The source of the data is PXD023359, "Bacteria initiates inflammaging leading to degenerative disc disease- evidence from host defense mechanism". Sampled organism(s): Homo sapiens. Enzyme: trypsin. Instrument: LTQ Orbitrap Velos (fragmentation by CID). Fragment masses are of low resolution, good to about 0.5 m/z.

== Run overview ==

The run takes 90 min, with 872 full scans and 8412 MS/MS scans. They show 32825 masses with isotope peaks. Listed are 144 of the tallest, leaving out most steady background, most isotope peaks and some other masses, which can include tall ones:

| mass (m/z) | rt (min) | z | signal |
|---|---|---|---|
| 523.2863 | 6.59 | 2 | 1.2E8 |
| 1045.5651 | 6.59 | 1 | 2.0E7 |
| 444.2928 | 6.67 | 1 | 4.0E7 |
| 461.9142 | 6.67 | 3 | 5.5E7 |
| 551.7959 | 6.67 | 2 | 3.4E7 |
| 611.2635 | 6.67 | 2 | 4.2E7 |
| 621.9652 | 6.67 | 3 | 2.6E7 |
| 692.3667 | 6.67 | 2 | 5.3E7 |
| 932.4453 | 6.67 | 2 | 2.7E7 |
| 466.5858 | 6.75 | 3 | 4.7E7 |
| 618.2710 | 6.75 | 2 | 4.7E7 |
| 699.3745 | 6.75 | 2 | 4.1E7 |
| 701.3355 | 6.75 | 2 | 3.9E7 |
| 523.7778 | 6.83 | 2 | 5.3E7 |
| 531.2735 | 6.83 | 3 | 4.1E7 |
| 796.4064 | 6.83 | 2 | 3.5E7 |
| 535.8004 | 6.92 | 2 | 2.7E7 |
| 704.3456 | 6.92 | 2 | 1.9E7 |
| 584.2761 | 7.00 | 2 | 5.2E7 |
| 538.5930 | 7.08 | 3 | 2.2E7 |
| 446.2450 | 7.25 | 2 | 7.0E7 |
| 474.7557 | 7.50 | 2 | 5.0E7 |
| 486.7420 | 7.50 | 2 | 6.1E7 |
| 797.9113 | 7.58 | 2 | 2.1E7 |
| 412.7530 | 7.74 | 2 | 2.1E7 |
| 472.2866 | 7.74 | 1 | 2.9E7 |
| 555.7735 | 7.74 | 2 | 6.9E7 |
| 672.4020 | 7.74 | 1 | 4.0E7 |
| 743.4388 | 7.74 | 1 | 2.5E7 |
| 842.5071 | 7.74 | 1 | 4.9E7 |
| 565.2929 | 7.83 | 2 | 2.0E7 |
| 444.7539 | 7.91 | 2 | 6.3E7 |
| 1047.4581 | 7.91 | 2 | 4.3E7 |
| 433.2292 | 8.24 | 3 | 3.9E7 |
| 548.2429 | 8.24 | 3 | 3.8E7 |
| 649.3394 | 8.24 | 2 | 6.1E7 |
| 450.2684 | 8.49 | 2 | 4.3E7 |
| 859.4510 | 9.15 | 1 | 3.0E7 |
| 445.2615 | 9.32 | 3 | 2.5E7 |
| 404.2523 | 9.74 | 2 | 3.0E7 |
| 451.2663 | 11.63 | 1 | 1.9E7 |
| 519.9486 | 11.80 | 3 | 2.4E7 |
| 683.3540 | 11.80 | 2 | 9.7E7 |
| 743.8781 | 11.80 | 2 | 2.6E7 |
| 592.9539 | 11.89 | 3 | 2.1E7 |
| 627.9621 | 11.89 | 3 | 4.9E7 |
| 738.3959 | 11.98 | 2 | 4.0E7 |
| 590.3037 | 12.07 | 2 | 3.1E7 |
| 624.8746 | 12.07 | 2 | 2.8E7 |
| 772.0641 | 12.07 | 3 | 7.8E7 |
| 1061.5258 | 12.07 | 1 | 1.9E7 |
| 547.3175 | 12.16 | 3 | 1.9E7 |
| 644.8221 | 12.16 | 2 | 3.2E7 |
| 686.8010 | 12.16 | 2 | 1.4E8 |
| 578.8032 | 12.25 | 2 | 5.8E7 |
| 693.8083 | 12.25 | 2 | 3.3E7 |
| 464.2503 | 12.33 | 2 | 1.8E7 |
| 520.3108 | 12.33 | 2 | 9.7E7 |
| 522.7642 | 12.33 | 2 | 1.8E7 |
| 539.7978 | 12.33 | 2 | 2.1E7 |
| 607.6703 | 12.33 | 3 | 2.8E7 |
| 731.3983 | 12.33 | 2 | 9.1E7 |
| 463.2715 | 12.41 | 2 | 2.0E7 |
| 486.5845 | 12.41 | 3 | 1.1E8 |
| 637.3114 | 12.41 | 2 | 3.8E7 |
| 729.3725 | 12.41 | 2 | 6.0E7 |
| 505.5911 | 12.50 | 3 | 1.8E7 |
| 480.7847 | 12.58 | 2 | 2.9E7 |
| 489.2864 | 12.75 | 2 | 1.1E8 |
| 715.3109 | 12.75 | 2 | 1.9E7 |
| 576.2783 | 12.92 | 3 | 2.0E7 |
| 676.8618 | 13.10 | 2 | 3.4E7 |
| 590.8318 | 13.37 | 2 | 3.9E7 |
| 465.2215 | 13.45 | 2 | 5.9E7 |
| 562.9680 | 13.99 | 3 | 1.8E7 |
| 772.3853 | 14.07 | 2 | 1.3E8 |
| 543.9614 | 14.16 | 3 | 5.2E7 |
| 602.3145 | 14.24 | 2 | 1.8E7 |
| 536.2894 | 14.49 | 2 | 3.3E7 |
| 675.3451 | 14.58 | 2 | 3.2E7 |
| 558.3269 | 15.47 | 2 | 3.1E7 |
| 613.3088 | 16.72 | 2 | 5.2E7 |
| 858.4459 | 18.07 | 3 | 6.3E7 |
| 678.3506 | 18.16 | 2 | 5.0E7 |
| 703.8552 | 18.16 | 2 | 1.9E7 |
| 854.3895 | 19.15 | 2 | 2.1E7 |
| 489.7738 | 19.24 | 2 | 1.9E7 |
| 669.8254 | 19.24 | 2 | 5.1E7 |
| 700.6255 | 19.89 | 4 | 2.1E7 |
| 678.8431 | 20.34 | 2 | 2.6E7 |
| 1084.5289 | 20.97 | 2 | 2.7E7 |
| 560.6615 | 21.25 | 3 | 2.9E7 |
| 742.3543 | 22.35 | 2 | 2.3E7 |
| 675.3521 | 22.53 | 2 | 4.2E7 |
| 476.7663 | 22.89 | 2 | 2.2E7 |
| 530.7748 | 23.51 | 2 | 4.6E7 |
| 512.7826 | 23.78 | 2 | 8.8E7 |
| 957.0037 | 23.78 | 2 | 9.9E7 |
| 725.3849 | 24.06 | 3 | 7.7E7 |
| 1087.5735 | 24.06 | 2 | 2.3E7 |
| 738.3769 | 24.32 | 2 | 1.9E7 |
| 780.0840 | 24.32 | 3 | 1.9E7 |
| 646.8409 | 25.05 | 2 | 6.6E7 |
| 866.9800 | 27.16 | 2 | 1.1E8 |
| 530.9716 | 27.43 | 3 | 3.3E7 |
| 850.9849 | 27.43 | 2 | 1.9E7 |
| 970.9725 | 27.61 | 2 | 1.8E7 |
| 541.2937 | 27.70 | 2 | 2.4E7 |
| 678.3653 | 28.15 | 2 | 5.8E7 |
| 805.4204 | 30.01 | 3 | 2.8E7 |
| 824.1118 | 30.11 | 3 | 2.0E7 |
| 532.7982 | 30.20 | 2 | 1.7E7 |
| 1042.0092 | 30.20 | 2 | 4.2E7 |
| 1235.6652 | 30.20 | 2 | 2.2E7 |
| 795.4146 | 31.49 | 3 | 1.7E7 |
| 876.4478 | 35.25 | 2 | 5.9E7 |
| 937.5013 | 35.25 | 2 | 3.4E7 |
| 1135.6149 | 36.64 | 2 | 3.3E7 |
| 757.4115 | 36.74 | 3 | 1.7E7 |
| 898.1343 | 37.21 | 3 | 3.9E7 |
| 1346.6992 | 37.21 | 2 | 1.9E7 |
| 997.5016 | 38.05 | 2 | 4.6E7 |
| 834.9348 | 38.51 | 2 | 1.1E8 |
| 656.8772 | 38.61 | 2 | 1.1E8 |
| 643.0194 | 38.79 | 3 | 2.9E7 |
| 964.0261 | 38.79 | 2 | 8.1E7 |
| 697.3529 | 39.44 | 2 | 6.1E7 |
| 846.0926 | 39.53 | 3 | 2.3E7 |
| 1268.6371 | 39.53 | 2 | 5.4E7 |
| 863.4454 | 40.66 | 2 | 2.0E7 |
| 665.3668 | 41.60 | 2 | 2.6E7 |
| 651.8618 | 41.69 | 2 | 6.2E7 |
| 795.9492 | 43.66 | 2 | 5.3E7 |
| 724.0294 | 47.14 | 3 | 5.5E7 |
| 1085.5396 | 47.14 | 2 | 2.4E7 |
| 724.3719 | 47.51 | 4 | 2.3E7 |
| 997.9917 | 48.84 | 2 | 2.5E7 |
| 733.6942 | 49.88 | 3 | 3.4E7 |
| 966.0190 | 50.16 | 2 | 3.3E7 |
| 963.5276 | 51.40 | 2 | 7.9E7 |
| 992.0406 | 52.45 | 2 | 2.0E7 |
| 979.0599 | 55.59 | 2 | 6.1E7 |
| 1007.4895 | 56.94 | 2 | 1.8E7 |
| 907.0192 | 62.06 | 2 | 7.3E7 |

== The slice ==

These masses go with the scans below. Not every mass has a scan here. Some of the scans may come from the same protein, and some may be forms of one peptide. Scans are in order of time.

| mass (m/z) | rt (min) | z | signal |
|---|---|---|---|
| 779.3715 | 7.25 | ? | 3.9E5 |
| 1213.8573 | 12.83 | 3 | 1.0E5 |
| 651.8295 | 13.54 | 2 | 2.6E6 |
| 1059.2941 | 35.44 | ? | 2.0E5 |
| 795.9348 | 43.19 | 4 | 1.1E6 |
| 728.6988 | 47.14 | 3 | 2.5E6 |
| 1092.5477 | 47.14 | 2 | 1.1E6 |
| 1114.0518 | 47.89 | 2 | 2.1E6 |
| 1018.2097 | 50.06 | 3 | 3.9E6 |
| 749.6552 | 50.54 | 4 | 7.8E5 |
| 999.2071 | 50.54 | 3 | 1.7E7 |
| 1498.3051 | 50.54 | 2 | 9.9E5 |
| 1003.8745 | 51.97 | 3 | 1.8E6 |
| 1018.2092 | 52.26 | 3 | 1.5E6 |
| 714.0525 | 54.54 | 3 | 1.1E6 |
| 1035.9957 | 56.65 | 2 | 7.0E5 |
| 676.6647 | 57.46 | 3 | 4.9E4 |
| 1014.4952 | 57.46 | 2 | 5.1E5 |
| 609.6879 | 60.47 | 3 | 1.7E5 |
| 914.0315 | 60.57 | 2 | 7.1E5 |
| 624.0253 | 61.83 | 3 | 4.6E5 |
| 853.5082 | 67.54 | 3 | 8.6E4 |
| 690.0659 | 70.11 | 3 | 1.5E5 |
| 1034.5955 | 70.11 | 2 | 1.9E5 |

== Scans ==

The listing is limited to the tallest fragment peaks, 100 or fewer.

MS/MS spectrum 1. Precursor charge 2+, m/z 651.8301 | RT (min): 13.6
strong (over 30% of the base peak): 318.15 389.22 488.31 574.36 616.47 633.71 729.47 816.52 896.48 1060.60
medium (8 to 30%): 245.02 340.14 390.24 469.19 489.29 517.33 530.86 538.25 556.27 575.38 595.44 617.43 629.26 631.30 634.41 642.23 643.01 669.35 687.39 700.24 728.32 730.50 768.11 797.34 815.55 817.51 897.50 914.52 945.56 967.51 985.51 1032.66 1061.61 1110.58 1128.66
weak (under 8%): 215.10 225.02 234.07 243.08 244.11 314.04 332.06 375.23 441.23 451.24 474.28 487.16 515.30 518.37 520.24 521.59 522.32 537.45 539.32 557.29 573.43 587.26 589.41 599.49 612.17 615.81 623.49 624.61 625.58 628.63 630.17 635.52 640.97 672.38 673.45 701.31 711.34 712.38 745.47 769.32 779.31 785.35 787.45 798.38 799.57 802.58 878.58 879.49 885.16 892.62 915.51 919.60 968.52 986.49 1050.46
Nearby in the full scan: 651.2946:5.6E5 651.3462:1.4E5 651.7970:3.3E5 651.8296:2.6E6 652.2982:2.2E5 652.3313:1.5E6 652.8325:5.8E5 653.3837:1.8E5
Suggested sequence: ELDESLQVAE(+14.02)R (prob. 90%)
Ions assigned:
a2	215.10
y2	318.15
b3-H2O	340.14
y3	389.22
y3 M+1	390.24
b4-H2O	469.19
y4	488.31
y4 M+1	489.29
y9^2	530.86
b5-H2O	556.27
b5-H2O M+1	557.29
b5	574.36
b5 M+1	575.38
y5	616.47
y5 M+1	617.43
p-H2O^2	643.01
b6-H2O	669.35
b6	687.39
y6	729.47
y6 M+1	730.50
a7	787.45
b7-H2O	797.34
b7	815.55
y7	816.52
y7 M+1	817.51
b8-H2O	896.48
b8	914.52
b8 M+1	915.51
y8	945.56
b9-H2O	967.51
b9	985.51
b9 M+1	986.49
y9	1060.60
y9 M+1	1061.61
b10-H2O	1110.58
b10	1128.66

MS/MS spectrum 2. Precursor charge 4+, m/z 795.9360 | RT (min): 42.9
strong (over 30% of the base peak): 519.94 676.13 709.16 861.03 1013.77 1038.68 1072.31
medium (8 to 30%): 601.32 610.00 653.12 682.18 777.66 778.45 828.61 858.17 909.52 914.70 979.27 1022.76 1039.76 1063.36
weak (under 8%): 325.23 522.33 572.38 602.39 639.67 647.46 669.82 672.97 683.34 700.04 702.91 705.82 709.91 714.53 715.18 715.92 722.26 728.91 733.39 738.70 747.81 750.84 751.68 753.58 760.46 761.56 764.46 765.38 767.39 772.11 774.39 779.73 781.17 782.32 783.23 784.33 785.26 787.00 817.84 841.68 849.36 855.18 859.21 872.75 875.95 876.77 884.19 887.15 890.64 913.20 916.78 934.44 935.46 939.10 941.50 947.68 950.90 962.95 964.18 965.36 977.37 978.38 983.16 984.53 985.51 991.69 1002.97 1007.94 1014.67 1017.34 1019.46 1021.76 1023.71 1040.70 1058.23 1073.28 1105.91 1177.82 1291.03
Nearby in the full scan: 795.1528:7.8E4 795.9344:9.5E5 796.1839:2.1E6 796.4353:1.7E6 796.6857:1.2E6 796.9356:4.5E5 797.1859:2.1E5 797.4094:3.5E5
Suggested sequence: no confident match

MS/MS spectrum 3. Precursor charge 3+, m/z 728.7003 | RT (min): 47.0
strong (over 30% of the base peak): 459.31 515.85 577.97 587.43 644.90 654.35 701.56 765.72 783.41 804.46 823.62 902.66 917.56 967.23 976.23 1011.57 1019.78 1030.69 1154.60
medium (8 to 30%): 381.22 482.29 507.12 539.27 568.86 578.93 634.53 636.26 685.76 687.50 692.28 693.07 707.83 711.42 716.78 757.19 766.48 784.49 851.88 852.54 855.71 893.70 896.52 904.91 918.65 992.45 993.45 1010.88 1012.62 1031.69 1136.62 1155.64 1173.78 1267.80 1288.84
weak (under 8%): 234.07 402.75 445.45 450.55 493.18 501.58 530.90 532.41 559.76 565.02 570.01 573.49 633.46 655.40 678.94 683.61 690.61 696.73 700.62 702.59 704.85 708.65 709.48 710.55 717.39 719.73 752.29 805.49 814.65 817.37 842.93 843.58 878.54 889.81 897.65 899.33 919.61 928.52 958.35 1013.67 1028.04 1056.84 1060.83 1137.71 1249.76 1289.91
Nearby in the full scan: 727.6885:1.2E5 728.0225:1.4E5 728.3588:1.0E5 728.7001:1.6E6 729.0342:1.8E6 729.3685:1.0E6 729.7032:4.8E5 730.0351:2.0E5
Suggested sequence: RLDFTGNLIE(+14.02)DIEDGTFSK (prob. 90%)
Ions assigned:
y3	381.22
b7^2	402.75
b8^2	459.31
y4	482.29
b9^2	515.85
b4	532.41
y5	539.27
y10-H2O^2	568.86
y10^2	577.97
b10^2	587.43
b5	633.46
y11^2	634.53
b11^2	644.90
y6	654.35
y6 M+1	655.40
b12^2	701.56
b13-H2O^2	757.19
b13^2	765.72
y7	783.41
y7 M+1	784.49
b7	804.46
b7 M+1	805.49
b14^2	823.62
b15^2	851.88
y8-H2O	878.54
b16-H2O^2	893.70
y8	896.52
y8 M+1	897.65
b16^2	902.66
b8	917.56
b8 M+1	918.65
b17-H2O^2	967.23
b17^2	976.23
y9	1011.57
b18^2	1019.78
b9	1030.69
b9 M+1	1031.69
y10	1154.60
y10 M+1	1155.64
b10	1173.78
y11	1267.80
b11	1288.84
b11 M+1	1289.91

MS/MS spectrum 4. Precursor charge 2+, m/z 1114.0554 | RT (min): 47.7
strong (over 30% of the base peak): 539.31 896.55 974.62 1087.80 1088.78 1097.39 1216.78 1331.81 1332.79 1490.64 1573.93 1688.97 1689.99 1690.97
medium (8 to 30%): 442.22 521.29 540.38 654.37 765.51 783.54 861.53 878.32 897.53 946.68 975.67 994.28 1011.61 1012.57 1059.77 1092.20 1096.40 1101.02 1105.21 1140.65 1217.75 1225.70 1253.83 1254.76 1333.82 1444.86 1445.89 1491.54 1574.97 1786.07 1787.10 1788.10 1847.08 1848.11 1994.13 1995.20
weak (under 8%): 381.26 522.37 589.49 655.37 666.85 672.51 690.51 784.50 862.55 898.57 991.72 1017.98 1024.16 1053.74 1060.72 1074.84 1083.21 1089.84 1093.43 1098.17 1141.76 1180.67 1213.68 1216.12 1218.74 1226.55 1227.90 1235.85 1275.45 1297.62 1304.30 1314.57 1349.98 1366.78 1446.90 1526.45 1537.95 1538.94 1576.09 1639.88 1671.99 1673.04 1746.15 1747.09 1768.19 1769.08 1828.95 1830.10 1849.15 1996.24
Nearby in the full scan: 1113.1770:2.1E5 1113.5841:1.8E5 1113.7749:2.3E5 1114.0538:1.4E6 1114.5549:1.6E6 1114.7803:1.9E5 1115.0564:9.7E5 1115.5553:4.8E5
Against scan 3, the neutral mass is about 43.02 Da heavier. The peaks in common include scan 3's y3, y5, y6, y7, y8 and y9. Moved by the same mass: that scan's b10 to 1216.78, b11 to 1331.81.
Suggested sequence: (+57.02)-RLDFTGNLIEDIEDGTFSK (prob. 65%); alternatively something unlisted (prob. 35%)
Ions assigned:
y3	381.26
y5	539.31
y5 M+1	540.38
b4	589.49
y6	654.37
y6 M+1	655.37
b5-H2O	672.51
b5	690.51
y7-H2O	765.51
y7	783.54
y7 M+1	784.50
b7	861.53
b7 M+1	862.55
y8	896.55
y8 M+1	897.53
a8	946.68
b8	974.62
b8 M+1	975.67
y9	1011.61
y9 M+1	1012.57
a9	1059.77
b9	1087.80
b9 M+1	1088.78
p-H2O^2	1105.21
y10	1140.65
y10 M+1	1141.76
b10	1216.78
b10 M+1	1217.75
y11-H2O	1235.85
y11	1253.83
y11 M+1	1254.76
b11	1331.81
b11 M+1	1332.79
y12	1366.78
b12	1444.86
b12 M+1	1445.89
y14	1537.95
y14 M+1	1538.94
b13	1573.93
b13 M+1	1574.97
b14-NH3	1671.99
b14-NH3 M+1	1673.04
b14	1688.97
b14 M+1	1689.99
y16	1786.07
y16 M+1	1787.10
b16-H2O	1828.95
b16-NH3	1830.10
b16	1847.08
b16 M+1	1848.11
b17	1994.13
b17 M+1	1995.20

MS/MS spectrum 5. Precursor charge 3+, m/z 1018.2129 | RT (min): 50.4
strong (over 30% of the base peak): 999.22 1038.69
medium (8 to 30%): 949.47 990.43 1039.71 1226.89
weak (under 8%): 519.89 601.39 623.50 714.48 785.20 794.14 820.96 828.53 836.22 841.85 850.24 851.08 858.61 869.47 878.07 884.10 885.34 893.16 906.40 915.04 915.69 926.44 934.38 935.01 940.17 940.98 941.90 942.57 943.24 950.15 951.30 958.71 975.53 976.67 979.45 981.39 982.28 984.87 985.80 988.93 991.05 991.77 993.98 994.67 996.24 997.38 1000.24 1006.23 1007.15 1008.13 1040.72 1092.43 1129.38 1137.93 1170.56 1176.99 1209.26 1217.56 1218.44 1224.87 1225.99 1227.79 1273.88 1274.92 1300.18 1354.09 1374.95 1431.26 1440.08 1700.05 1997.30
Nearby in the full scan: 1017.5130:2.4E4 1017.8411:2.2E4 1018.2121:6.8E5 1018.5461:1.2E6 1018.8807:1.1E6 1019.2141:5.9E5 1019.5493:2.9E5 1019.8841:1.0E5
Suggested sequence: LNNLTFLYLDH(+57.02)NALESVPLNLPESLR (prob. 60%); alternatively LNNLTFLYLD(+57.02)HNALESVPLNLPESLR (prob. 10%); alternatively something unlisted (prob. 30%)
Ions assigned for the leading candidate:
y9^2	519.89
y5	601.39
b13^2	794.14
y7	828.53
b16-H2O^2	949.47
b16^2	958.71
b17-H2O^2	999.22
b17^2	1008.13
y9	1038.69
y9 M+1	1039.71
y11	1224.87
y11 M+1	1225.99
b21^2	1226.89
b25^2	1440.08

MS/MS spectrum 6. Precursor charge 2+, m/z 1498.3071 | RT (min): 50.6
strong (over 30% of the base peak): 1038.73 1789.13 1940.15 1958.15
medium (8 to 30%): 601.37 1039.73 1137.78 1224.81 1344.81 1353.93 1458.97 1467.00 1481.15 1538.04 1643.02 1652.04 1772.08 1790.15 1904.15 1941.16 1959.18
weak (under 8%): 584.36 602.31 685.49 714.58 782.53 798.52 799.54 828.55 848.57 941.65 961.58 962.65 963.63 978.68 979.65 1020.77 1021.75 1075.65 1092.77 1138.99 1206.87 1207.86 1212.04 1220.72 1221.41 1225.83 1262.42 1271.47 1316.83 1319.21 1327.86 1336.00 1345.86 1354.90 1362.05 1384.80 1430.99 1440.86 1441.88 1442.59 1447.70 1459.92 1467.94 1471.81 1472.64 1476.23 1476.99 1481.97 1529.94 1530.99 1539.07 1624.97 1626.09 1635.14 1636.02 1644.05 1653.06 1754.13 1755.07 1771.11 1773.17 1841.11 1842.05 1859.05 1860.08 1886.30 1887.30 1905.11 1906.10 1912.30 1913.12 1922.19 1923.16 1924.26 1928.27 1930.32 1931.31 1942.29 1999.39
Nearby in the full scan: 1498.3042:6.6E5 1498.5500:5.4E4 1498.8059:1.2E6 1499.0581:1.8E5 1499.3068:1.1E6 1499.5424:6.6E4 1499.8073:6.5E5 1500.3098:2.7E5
Suggested sequence: LNNLTFLYLDHNALESVPLNLPESLR (prob. 99%)
Ions assigned:
y5	601.37
y5 M+1	602.31
y6	714.58
y7	828.55
y8	941.65
b8-NH3	962.65
b8-NH3 M+1	963.63
y9-H2O	1020.77
y9-NH3	1021.75
y9	1038.73
y9 M+1	1039.73
y10	1137.78
y21^2	1220.72
y11	1224.81
y11 M+1	1225.83
y22^2	1271.47
b11-NH3	1327.86
y12-H2O	1336.00
b11	1344.81
b11 M+1	1345.86
y12	1353.93
y12 M+1	1354.90
y24^2	1384.80
a12	1430.99
b12	1458.97
b12 M+1	1459.92
y13	1467.00
y13 M+1	1467.94
b13	1529.94
b13 M+1	1530.99
y14	1538.04
y14 M+1	1539.07
b14-NH3	1626.09
b14	1643.02
b14 M+1	1644.05
y15	1652.04
y15 M+1	1653.06
b15-H2O	1754.13
b15-NH3	1755.07
y16-H2O	1771.11
b15	1772.08
b15 M+1	1773.17
y16	1789.13
y16 M+1	1790.15
b16-H2O	1841.11
b16	1859.05
b16 M+1	1860.08
y17	1904.15
y17 M+1	1905.11
b17-H2O	1940.15
b17	1958.15
b17 M+1	1959.18

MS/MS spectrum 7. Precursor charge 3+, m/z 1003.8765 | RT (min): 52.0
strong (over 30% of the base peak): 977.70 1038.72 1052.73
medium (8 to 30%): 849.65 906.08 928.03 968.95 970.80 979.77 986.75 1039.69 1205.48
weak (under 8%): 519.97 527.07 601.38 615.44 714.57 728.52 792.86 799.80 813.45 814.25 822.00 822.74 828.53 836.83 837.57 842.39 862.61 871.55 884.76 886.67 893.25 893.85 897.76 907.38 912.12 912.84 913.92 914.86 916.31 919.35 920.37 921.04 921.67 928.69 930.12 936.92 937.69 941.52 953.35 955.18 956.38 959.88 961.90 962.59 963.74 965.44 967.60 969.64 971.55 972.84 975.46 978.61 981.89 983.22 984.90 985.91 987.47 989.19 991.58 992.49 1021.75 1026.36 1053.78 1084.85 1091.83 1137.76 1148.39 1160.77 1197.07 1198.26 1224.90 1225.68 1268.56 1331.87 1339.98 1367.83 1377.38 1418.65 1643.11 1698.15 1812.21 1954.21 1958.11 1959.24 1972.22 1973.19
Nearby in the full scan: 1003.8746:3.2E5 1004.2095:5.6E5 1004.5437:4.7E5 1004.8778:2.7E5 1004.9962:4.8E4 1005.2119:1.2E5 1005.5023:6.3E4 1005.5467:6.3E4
Suggested sequence: LNNLTFLYLDHNALE(+14.02)SVPLNLPESLR (prob. 40%); alternatively something unlisted (prob. 60%)
Ions assigned:
y9^2	519.97
y5	601.38
y7	828.53
b16-H2O^2	928.03
b17-H2O^2	977.70
b8	979.77
b17^2	986.75
b18-H2O^2	1026.36
y9	1038.72
y9 M+1	1039.69
b21^2	1205.48
y11	1224.90
b25^2	1418.65
b17	1972.22
b17 M+1	1973.19

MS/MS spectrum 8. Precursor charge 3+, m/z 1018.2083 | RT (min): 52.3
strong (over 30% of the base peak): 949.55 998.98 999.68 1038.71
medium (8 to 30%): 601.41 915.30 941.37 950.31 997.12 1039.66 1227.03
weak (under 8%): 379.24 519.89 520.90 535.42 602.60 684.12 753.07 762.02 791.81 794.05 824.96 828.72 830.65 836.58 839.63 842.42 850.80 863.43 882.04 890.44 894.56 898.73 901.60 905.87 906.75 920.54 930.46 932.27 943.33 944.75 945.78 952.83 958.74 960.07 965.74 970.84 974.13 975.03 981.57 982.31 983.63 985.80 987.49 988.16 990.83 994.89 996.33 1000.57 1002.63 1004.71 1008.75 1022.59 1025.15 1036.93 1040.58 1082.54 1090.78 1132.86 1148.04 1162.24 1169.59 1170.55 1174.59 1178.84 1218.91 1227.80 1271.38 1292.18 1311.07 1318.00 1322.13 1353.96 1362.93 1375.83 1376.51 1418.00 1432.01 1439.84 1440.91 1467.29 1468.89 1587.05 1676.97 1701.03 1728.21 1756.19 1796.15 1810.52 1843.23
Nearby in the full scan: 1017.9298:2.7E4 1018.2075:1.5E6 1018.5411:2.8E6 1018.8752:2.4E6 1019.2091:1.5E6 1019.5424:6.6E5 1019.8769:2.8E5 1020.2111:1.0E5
Relative to scan 6, this peptide measures about 57.00 Da heavier. Shared peaks include scan 6's y5, y7, y8, y9 and y12. Moved by the same mass: that scan's b13 to 1587.05.
Suggested sequence: (+57.02)-LNNLTFLYLDHNALESVPLNLPESLR (prob. 60%); alternatively something unlisted (prob. 40%)
Ions assigned:
y9^2	519.89
y5	601.41
y5 M+1	602.60
b13^2	794.05
y7	828.72
b14^2	850.80
b15^2	915.30
y8	941.37
b16-H2O^2	949.55
b16^2	958.74
b17-H2O^2	998.98
y9	1038.71
y9 M+1	1039.66
b20^2	1170.55
b21^2	1227.03
y12	1353.96
b25^2	1439.84
b13	1587.05

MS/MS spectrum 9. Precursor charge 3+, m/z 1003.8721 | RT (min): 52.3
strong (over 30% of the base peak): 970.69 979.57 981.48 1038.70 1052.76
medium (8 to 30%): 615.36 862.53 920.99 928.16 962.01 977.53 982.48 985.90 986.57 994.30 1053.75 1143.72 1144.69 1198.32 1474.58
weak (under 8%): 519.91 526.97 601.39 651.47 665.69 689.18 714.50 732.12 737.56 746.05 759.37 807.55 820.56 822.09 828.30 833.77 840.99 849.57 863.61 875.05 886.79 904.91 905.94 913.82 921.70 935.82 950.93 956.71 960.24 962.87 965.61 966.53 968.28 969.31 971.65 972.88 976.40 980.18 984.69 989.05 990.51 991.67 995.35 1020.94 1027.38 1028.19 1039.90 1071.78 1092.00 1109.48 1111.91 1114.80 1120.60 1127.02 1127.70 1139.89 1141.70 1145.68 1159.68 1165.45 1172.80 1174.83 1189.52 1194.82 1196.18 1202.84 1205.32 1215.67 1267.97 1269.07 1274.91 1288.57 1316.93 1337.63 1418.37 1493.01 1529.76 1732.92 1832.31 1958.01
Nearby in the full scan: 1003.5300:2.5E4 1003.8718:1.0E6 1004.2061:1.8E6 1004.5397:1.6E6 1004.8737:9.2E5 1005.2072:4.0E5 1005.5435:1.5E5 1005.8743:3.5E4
Suggested sequence: not identified

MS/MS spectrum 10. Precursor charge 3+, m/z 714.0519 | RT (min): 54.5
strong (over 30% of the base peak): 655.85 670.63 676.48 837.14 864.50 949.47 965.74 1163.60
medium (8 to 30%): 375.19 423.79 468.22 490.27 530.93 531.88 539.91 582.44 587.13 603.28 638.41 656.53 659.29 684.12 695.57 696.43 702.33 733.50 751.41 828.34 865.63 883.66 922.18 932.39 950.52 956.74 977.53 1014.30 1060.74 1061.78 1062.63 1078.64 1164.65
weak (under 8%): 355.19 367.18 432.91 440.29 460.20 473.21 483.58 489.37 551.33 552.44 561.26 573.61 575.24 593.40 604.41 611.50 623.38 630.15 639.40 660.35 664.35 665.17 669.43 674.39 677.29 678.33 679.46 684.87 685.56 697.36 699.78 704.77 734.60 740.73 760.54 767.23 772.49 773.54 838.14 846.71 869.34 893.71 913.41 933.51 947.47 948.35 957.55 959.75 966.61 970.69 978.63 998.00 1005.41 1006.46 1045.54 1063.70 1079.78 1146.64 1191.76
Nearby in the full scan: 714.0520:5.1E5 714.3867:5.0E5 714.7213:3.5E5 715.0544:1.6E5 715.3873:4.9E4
Suggested sequence: IQLQYSQSLIEKDQYRK (prob. 98%)
Ions assigned:
y16^3	676.48
y11-H2O^2	695.57
b6	733.50
b6 M+1	734.60
y16^2	1014.30

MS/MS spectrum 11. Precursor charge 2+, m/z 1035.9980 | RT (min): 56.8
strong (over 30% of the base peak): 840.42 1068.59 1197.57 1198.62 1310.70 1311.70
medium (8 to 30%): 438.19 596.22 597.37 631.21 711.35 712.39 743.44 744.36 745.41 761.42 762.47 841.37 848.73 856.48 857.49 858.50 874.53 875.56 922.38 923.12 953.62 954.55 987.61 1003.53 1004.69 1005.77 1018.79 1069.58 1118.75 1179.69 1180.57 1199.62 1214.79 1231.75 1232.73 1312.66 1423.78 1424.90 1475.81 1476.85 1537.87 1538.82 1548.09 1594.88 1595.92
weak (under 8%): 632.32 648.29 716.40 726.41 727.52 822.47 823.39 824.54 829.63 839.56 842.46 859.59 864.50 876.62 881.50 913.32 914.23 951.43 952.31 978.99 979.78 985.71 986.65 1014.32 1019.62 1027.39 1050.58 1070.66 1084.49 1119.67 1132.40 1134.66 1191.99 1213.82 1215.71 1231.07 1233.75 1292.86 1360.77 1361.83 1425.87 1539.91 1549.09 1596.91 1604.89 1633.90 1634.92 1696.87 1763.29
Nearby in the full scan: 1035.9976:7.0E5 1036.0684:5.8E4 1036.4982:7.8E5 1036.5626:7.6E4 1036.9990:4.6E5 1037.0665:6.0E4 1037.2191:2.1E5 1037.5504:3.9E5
Suggested sequence: none found

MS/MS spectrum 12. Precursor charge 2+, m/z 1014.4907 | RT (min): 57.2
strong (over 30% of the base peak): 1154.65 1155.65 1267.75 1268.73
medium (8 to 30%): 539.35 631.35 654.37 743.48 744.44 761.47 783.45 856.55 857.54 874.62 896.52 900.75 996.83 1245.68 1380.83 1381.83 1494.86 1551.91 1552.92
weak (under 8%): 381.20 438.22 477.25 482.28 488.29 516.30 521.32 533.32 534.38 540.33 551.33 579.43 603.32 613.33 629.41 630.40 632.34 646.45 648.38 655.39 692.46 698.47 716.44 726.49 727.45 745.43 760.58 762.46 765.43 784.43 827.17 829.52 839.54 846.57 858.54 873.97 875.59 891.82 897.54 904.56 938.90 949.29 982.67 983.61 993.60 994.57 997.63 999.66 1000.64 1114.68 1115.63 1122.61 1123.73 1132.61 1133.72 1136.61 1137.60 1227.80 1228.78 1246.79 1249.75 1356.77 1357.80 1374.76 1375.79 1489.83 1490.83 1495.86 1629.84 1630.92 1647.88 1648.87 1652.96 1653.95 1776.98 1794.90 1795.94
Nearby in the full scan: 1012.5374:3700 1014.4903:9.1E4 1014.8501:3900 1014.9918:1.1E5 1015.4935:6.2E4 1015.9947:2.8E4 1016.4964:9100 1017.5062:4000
Against scan 3, this peptide measures about 156.11 Da lighter. Recurring here: that scan's y3, y4, y5, y6, y7, y8, y10 and y11. Shifted by that mass: scan 3's b7 to 648.38 (b6 here), b8 to 761.47 (b7 here), b9 to 874.62 (b8 here), b11 to 1132.61 (b10 here).
Suggested sequence: LDFTGNLIE(+14.02)DIEDGTFSK (prob. 90%)
Ions assigned:
y3	381.20
y4	482.28
b5-H2O	516.30
y5	539.35
y5 M+1	540.33
b6-H2O	630.40
b6-NH3	631.35
b6-NH3 M+1	632.34
b6	648.38
y6	654.37
y6 M+1	655.39
b7-H2O	743.48
b7-NH3	744.44
b7-NH3 M+1	745.43
b7	761.47
b7 M+1	762.46
y7-H2O	765.43
y7	783.45
y7 M+1	784.43
y15^2	827.17
b8-H2O	856.55
b8-NH3	857.54
b8-NH3 M+1	858.54
b8	874.62
b8 M+1	875.59
y8	896.52
y8 M+1	897.54
y16^2	900.75
y9-H2O	993.60
b9-H2O	999.66
b9-NH3	1000.64
b10-H2O	1114.68
b10-NH3	1115.63
b10	1132.61
b10 M+1	1133.72
y10-H2O	1136.61
y10	1154.65
y10 M+1	1155.65
b11-H2O	1227.80
b11-NH3	1228.78
b11	1245.68
b11 M+1	1246.79
y11-H2O	1249.75
y11	1267.75
y11 M+1	1268.73
b12-H2O	1356.77
b12-NH3	1357.80
b12	1374.76
b12 M+1	1375.79
y12	1380.83
y12 M+1	1381.83
b13	1489.83
b13 M+1	1490.83
y13	1494.86
y13 M+1	1495.86
y14	1551.91
y14 M+1	1552.92
b15-H2O	1629.84
b15	1647.88
b15 M+1	1648.87
y15	1652.96
y15 M+1	1653.95
b16-H2O	1776.98
b16	1794.90
b16 M+1	1795.94

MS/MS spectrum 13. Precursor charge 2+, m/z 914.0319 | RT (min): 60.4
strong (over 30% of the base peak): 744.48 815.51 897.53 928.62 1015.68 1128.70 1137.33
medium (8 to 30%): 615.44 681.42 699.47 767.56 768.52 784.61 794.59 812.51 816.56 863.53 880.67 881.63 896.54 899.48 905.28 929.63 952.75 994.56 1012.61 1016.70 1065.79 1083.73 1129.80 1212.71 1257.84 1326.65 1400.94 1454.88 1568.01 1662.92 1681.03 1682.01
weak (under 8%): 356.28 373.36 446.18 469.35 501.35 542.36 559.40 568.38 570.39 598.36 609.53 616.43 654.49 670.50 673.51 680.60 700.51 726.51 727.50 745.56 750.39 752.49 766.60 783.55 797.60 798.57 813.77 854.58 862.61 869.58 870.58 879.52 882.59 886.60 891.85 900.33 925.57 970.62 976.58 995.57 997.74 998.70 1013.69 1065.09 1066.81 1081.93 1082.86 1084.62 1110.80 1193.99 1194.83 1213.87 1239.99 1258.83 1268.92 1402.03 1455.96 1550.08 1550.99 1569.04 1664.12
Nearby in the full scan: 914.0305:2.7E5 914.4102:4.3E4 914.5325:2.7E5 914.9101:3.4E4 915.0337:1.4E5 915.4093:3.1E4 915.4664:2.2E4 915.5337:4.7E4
Suggested sequence: LSLLE(+14.02)ELSLAENQLLK (prob. 90%)
Ions assigned:
y3-NH3	356.28
y3	373.36
y4	501.35
a5	542.36
b5	570.39
y5-NH3	598.36
y5	615.44
y5 M+1	616.43
b6-H2O	681.42
b6	699.47
b6 M+1	700.51
y6-H2O	726.51
y6-NH3	727.50
y6	744.48
y6 M+1	745.56
a7	784.61
b7-H2O	794.59
y7-H2O	797.60
y7-NH3	798.57
b7	812.51
y7	815.51
y7 M+1	816.56
b8-H2O	881.63
b8-H2O M+1	882.59
b8	899.48
b8 M+1	900.33
p-H2O^2	905.28
y8	928.62
y8 M+1	929.63
b9-H2O	994.56
b9-H2O M+1	995.57
y9-NH3	998.70
b9	1012.61
b9 M+1	1013.69
y9	1015.68
y9 M+1	1016.70
b10	1083.73
b10 M+1	1084.62
y10-H2O	1110.80
y10	1128.70
y10 M+1	1129.80
b11	1212.71
b11 M+1	1213.87
y11	1257.84
y11 M+1	1258.83
b12	1326.65
y12	1400.94
y12 M+1	1402.03
b13	1454.88
b13 M+1	1455.96
b14	1568.01
b14 M+1	1569.04
b15-H2O	1662.92
b15	1681.03
b15 M+1	1682.01

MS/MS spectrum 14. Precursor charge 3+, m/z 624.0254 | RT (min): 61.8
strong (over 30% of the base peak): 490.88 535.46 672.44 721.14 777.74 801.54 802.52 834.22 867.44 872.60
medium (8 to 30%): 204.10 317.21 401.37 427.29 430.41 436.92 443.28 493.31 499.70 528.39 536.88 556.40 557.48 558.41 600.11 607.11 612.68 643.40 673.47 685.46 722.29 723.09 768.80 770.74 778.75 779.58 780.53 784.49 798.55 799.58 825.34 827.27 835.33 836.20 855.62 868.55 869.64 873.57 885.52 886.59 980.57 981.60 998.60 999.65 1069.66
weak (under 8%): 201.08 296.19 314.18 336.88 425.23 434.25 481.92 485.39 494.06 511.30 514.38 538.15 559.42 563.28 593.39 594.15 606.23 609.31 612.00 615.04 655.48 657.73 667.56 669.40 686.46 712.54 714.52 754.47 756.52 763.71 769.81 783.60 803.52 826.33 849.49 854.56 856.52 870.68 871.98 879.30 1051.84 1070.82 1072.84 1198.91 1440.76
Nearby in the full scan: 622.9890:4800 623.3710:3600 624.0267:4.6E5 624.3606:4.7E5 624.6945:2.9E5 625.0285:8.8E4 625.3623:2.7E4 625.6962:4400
Suggested sequence: none found

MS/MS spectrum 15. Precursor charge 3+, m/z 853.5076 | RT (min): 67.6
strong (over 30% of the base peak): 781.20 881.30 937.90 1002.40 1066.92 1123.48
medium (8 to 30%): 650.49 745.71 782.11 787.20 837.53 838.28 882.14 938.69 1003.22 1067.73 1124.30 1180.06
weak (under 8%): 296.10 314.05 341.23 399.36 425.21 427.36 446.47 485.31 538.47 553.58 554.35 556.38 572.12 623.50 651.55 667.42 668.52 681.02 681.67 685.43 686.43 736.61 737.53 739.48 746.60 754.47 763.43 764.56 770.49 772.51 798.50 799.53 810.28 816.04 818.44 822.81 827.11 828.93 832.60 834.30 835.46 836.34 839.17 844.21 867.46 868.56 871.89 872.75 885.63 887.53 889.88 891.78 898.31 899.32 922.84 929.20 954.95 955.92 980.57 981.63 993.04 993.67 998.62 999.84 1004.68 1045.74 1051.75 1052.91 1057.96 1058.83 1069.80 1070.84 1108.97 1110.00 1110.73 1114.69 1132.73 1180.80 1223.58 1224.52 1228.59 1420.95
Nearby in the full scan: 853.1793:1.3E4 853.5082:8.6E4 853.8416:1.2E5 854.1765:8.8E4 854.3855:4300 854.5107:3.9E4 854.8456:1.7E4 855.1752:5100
Suggested sequence: LSLLEELSLAEN(+0.98)QLLKLPVLPPK (prob. 80%); alternatively LSLLEELSLAENQ(+0.98)LLKLPVLPPK (prob. 20%)
Ions assigned for the leading candidate:
y3	341.23
b5	556.38
y11^2	623.50
y6	650.49
y6 M+1	651.55
b6-H2O	667.42
b6-H2O M+1	668.52
y12^2	681.02
b6	685.43
b6 M+1	686.43
y13^2	745.71
y7	763.43
y7 M+1	764.56
y14^2	781.20
y21^3	787.20
b7	798.50
b7 M+1	799.53
y15^2	837.53
b8-H2O	867.46
b8-H2O M+1	868.56
y16^2	881.30
b8	885.63
y8	891.78
y17^2	937.90
b9-H2O	980.57
b9-H2O M+1	981.63
b9	998.62
y18^2	1002.40
y9	1004.68
y19^2	1066.92
b10	1069.80
b10 M+1	1070.84
y20^2	1123.48
y21^2	1180.06

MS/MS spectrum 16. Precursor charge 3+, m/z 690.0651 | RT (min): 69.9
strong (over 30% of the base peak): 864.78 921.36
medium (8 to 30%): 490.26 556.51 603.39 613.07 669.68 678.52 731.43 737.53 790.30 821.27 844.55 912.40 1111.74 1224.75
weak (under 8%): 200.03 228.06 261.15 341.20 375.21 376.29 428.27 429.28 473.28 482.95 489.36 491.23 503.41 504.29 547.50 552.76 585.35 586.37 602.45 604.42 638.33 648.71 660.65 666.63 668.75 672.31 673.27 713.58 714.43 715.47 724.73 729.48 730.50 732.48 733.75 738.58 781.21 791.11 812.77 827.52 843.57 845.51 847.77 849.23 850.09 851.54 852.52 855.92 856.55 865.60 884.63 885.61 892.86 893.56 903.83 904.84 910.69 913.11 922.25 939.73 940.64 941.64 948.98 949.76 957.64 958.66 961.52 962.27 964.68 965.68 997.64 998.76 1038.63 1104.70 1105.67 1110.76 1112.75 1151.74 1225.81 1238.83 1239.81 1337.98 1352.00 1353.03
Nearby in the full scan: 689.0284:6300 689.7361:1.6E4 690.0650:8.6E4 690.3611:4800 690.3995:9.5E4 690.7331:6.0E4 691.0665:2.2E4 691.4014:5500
Suggested sequence: K(+14.02)C(+57.02)IMLASRHLFPIQVIK (prob. 50%); alternatively something unlisted (prob. 50%)
Ions assigned:
b12^3	490.26
b9^2	556.51
b10^2	613.07
y11^2	669.68
b6-NH3	714.43
b6-NH3 M+1	715.47
b6	731.43
b6 M+1	732.48
y7	844.55
y7 M+1	845.51
y8	957.64
y8 M+1	958.66
b9	1111.74
b9 M+1	1112.75
b10	1224.75
b10 M+1	1225.81
y11	1337.98

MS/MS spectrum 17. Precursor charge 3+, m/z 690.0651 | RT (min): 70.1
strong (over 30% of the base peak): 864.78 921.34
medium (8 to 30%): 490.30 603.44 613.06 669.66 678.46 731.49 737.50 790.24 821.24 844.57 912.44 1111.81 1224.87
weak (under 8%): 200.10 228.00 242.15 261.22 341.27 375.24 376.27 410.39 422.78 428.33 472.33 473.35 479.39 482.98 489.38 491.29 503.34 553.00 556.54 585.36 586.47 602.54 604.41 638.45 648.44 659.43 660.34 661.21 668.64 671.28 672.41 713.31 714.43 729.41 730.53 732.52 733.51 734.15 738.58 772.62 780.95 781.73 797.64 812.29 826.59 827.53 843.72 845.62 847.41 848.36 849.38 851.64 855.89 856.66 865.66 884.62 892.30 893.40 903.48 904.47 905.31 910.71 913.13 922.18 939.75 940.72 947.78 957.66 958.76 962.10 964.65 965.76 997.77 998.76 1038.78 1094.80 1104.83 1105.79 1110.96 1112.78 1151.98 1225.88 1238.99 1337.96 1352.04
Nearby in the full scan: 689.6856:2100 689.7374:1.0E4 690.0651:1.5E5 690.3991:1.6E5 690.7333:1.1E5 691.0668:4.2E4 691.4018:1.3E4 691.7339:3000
Suggested sequence: not identified

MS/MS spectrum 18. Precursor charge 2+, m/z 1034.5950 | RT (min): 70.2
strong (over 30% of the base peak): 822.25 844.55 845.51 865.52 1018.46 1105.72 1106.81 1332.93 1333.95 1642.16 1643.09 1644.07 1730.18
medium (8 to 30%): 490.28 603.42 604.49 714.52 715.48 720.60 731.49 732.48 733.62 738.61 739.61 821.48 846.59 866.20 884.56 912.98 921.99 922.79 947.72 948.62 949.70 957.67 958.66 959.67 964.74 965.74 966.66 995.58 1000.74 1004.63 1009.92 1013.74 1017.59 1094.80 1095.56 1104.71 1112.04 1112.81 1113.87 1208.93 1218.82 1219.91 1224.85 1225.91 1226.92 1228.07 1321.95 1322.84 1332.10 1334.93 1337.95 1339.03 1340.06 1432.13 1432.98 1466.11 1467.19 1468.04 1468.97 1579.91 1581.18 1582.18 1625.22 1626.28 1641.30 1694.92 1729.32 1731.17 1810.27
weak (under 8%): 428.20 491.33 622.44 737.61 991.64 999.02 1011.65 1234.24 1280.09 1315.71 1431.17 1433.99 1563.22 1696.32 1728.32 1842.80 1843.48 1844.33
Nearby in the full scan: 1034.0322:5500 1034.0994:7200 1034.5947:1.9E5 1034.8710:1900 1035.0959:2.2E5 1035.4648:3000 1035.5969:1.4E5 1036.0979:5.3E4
Suggested sequence: unknown

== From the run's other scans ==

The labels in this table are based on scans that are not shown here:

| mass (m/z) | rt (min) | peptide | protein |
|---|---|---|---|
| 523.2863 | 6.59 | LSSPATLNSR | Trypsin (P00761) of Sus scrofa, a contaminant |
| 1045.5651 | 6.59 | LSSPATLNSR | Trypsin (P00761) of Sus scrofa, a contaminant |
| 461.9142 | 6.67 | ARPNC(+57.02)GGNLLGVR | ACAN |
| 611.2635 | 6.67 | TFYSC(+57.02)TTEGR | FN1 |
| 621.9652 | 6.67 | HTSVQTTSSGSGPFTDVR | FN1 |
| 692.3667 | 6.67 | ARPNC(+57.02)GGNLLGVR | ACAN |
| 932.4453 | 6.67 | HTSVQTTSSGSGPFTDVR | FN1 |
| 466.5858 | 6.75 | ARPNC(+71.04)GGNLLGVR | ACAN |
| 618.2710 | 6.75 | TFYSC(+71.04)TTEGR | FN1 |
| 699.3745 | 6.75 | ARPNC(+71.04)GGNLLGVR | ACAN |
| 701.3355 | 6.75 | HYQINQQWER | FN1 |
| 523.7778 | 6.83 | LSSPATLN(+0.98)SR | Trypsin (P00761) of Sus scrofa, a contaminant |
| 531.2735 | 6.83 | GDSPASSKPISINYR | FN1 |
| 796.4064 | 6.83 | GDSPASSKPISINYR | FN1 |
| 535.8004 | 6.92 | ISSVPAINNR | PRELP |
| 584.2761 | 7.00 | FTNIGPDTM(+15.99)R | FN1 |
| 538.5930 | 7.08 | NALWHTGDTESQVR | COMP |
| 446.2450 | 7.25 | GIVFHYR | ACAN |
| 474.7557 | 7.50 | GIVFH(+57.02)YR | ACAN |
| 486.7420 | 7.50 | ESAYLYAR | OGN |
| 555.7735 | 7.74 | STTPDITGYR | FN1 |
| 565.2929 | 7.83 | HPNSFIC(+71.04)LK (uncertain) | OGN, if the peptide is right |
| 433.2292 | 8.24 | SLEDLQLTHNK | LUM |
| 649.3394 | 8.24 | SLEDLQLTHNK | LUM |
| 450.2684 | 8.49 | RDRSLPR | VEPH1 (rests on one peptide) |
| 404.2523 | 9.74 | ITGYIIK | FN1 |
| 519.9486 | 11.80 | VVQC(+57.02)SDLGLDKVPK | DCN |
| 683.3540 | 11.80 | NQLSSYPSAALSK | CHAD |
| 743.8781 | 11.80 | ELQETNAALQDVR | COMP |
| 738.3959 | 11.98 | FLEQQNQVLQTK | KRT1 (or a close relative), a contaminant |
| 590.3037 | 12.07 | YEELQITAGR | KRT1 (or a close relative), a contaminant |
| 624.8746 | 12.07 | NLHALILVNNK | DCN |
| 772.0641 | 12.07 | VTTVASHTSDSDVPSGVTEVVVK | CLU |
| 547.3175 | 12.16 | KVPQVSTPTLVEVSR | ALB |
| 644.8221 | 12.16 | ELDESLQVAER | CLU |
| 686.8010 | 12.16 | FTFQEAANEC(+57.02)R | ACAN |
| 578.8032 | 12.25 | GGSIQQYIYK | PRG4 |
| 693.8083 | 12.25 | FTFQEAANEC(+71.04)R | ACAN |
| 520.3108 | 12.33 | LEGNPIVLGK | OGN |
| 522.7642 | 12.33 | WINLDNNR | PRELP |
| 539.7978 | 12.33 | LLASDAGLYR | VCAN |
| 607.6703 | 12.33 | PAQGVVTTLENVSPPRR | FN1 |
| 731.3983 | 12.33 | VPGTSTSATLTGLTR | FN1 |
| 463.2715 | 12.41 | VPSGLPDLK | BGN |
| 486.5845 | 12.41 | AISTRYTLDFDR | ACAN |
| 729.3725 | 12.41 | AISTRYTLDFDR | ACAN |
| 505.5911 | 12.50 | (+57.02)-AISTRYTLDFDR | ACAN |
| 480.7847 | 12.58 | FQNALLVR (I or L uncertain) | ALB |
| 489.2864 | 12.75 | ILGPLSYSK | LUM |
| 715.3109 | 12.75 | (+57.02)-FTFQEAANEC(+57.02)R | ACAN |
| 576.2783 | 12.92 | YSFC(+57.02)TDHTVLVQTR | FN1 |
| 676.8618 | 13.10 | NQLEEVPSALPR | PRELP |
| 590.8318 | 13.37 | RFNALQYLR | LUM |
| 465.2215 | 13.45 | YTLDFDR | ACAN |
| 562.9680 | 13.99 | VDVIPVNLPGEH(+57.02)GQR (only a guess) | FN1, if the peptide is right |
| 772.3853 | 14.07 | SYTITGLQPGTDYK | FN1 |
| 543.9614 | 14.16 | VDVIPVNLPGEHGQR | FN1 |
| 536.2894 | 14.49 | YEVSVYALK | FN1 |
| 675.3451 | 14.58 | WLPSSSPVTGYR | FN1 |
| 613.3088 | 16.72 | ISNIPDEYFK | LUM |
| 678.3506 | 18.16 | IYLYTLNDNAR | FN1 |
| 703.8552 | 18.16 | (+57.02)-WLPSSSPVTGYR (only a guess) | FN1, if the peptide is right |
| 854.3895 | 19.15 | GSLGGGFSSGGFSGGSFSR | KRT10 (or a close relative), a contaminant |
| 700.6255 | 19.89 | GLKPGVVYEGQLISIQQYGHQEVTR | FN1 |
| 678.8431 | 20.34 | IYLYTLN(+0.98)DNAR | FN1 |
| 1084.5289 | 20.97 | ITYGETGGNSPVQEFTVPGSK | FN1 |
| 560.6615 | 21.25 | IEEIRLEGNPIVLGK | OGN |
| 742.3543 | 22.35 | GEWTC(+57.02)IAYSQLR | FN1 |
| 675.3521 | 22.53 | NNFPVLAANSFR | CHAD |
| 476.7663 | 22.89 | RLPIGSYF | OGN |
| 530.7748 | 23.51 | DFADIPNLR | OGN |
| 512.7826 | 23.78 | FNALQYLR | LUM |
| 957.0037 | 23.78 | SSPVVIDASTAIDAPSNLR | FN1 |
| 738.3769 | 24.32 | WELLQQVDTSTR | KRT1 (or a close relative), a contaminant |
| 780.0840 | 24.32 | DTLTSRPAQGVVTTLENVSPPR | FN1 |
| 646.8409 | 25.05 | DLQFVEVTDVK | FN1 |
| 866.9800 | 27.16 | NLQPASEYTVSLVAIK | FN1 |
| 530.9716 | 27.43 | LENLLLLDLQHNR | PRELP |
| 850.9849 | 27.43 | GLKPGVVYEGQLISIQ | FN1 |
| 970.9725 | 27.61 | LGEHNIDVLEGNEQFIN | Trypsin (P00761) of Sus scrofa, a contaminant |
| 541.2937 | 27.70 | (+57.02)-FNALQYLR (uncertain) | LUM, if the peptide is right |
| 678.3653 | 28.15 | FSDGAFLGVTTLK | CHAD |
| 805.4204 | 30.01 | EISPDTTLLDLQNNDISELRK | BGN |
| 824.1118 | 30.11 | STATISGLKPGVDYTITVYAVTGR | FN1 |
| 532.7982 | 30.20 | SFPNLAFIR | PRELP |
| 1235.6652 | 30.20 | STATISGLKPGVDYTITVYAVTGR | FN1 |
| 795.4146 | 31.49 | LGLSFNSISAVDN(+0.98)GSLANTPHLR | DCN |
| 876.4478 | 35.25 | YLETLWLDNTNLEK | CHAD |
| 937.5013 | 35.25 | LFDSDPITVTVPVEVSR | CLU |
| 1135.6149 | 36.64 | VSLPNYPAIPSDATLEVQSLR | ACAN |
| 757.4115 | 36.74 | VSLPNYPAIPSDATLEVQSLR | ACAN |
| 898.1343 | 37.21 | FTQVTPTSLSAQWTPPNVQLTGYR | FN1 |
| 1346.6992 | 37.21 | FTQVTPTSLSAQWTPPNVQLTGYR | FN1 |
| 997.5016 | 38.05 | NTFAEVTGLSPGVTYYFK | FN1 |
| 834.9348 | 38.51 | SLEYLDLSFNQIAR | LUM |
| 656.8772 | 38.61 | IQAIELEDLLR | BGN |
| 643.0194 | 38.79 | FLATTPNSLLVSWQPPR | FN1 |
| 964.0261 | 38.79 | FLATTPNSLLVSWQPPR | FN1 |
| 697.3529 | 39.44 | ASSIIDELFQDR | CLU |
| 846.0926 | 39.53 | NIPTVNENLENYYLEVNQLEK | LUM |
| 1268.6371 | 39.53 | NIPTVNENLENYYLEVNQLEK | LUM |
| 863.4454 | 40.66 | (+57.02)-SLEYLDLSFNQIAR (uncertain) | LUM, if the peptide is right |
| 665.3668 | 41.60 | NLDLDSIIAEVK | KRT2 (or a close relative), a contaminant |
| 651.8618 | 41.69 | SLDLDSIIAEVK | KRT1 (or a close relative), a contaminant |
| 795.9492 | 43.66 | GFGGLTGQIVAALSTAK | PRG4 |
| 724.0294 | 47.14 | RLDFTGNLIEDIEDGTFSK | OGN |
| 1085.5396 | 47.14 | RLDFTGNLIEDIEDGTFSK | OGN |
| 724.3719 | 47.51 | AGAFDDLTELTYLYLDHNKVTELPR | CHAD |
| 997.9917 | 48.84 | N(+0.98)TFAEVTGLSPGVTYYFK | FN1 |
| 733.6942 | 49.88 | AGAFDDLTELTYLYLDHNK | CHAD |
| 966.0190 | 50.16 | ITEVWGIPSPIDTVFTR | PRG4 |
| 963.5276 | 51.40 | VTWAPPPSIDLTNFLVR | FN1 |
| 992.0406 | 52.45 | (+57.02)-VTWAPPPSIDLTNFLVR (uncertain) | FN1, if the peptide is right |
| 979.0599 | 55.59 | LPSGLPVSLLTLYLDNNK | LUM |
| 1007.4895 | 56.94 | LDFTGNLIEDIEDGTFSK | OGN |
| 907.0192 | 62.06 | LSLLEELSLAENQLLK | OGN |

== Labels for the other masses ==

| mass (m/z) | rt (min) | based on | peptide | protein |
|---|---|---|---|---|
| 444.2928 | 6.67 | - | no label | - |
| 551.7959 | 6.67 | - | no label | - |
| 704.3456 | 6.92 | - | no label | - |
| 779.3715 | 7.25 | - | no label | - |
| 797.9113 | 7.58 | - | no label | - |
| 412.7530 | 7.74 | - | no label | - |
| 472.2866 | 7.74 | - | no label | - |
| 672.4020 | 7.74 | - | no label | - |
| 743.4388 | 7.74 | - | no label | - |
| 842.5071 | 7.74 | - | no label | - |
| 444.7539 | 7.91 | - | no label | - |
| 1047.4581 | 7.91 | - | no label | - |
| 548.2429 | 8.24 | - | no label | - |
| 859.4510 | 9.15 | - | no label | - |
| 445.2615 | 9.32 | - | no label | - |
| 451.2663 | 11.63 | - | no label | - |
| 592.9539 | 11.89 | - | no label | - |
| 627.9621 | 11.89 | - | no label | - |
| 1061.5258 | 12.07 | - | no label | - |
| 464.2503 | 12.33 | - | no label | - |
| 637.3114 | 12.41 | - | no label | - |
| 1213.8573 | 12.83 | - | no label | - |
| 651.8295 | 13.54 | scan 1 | ELDESLQVAE(+14.02)R | CLU |
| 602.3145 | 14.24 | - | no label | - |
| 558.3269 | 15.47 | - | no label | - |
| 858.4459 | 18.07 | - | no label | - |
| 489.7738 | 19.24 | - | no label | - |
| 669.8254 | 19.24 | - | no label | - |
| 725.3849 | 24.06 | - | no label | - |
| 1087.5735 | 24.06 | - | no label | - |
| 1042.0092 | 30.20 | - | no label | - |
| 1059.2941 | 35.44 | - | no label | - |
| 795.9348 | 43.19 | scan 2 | no label | - |
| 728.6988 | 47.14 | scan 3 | RLDFTGNLIE(+14.02)DIEDGTFSK | OGN |
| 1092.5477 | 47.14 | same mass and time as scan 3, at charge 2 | RLDFTGNLIE(+14.02)DIEDGTFSK | OGN |
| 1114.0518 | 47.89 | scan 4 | (+57.02)-RLDFTGNLIEDIEDGTFSK (uncertain) | OGN, if the peptide is right |
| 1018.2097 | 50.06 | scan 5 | LNNLTFLYLDH(+57.02)NALESVPLNLPESLR (uncertain) | OGN, if the peptide is right |
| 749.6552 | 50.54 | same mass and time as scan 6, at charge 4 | LNNLTFLYLDHNALESVPLNLPESLR | OGN |
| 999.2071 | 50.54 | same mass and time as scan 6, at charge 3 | LNNLTFLYLDHNALESVPLNLPESLR | OGN |
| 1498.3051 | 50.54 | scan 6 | LNNLTFLYLDHNALESVPLNLPESLR | OGN |
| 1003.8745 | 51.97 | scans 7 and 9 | LNNLTFLYLDHNALE(+14.02)SVPLNLPESLR (only a guess) | OGN, if the peptide is right |
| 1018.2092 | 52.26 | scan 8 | (+57.02)-LNNLTFLYLDHNALESVPLNLPESLR (uncertain) | OGN, if the peptide is right |
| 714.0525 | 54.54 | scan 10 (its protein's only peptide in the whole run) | IQLQYSQSLIEKDQYRK | CARD10 (rests on one peptide) |
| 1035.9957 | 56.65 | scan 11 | no label | - |
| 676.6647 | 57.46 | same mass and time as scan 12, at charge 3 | LDFTGNLIE(+14.02)DIEDGTFSK | OGN |
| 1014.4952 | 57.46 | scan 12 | LDFTGNLIE(+14.02)DIEDGTFSK | OGN |
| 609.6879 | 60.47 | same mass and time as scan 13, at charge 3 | LSLLE(+14.02)ELSLAENQLLK | OGN |
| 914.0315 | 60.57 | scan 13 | LSLLE(+14.02)ELSLAENQLLK | OGN |
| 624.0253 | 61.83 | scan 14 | no label | - |
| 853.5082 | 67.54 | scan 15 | LSLLEELSLAEN(+0.98)QLLKLPVLPPK (site uncertain) | OGN |
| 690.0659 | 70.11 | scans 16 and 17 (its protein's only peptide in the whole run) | K(+14.02)C(+57.02)IMLASRHLFPIQVIK (uncertain) | WDR7, if the peptide is right (rests on one peptide) |
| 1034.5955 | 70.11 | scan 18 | no label | - |

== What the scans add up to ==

- Scans 3, 6, 12, 13 and 15: 5 peptides of Mimecan (OGN, P20774). These scans cover residues 147-188 and 212-237 of its 298 residues. Scans 4, 5, 7 and 8 may belong here too.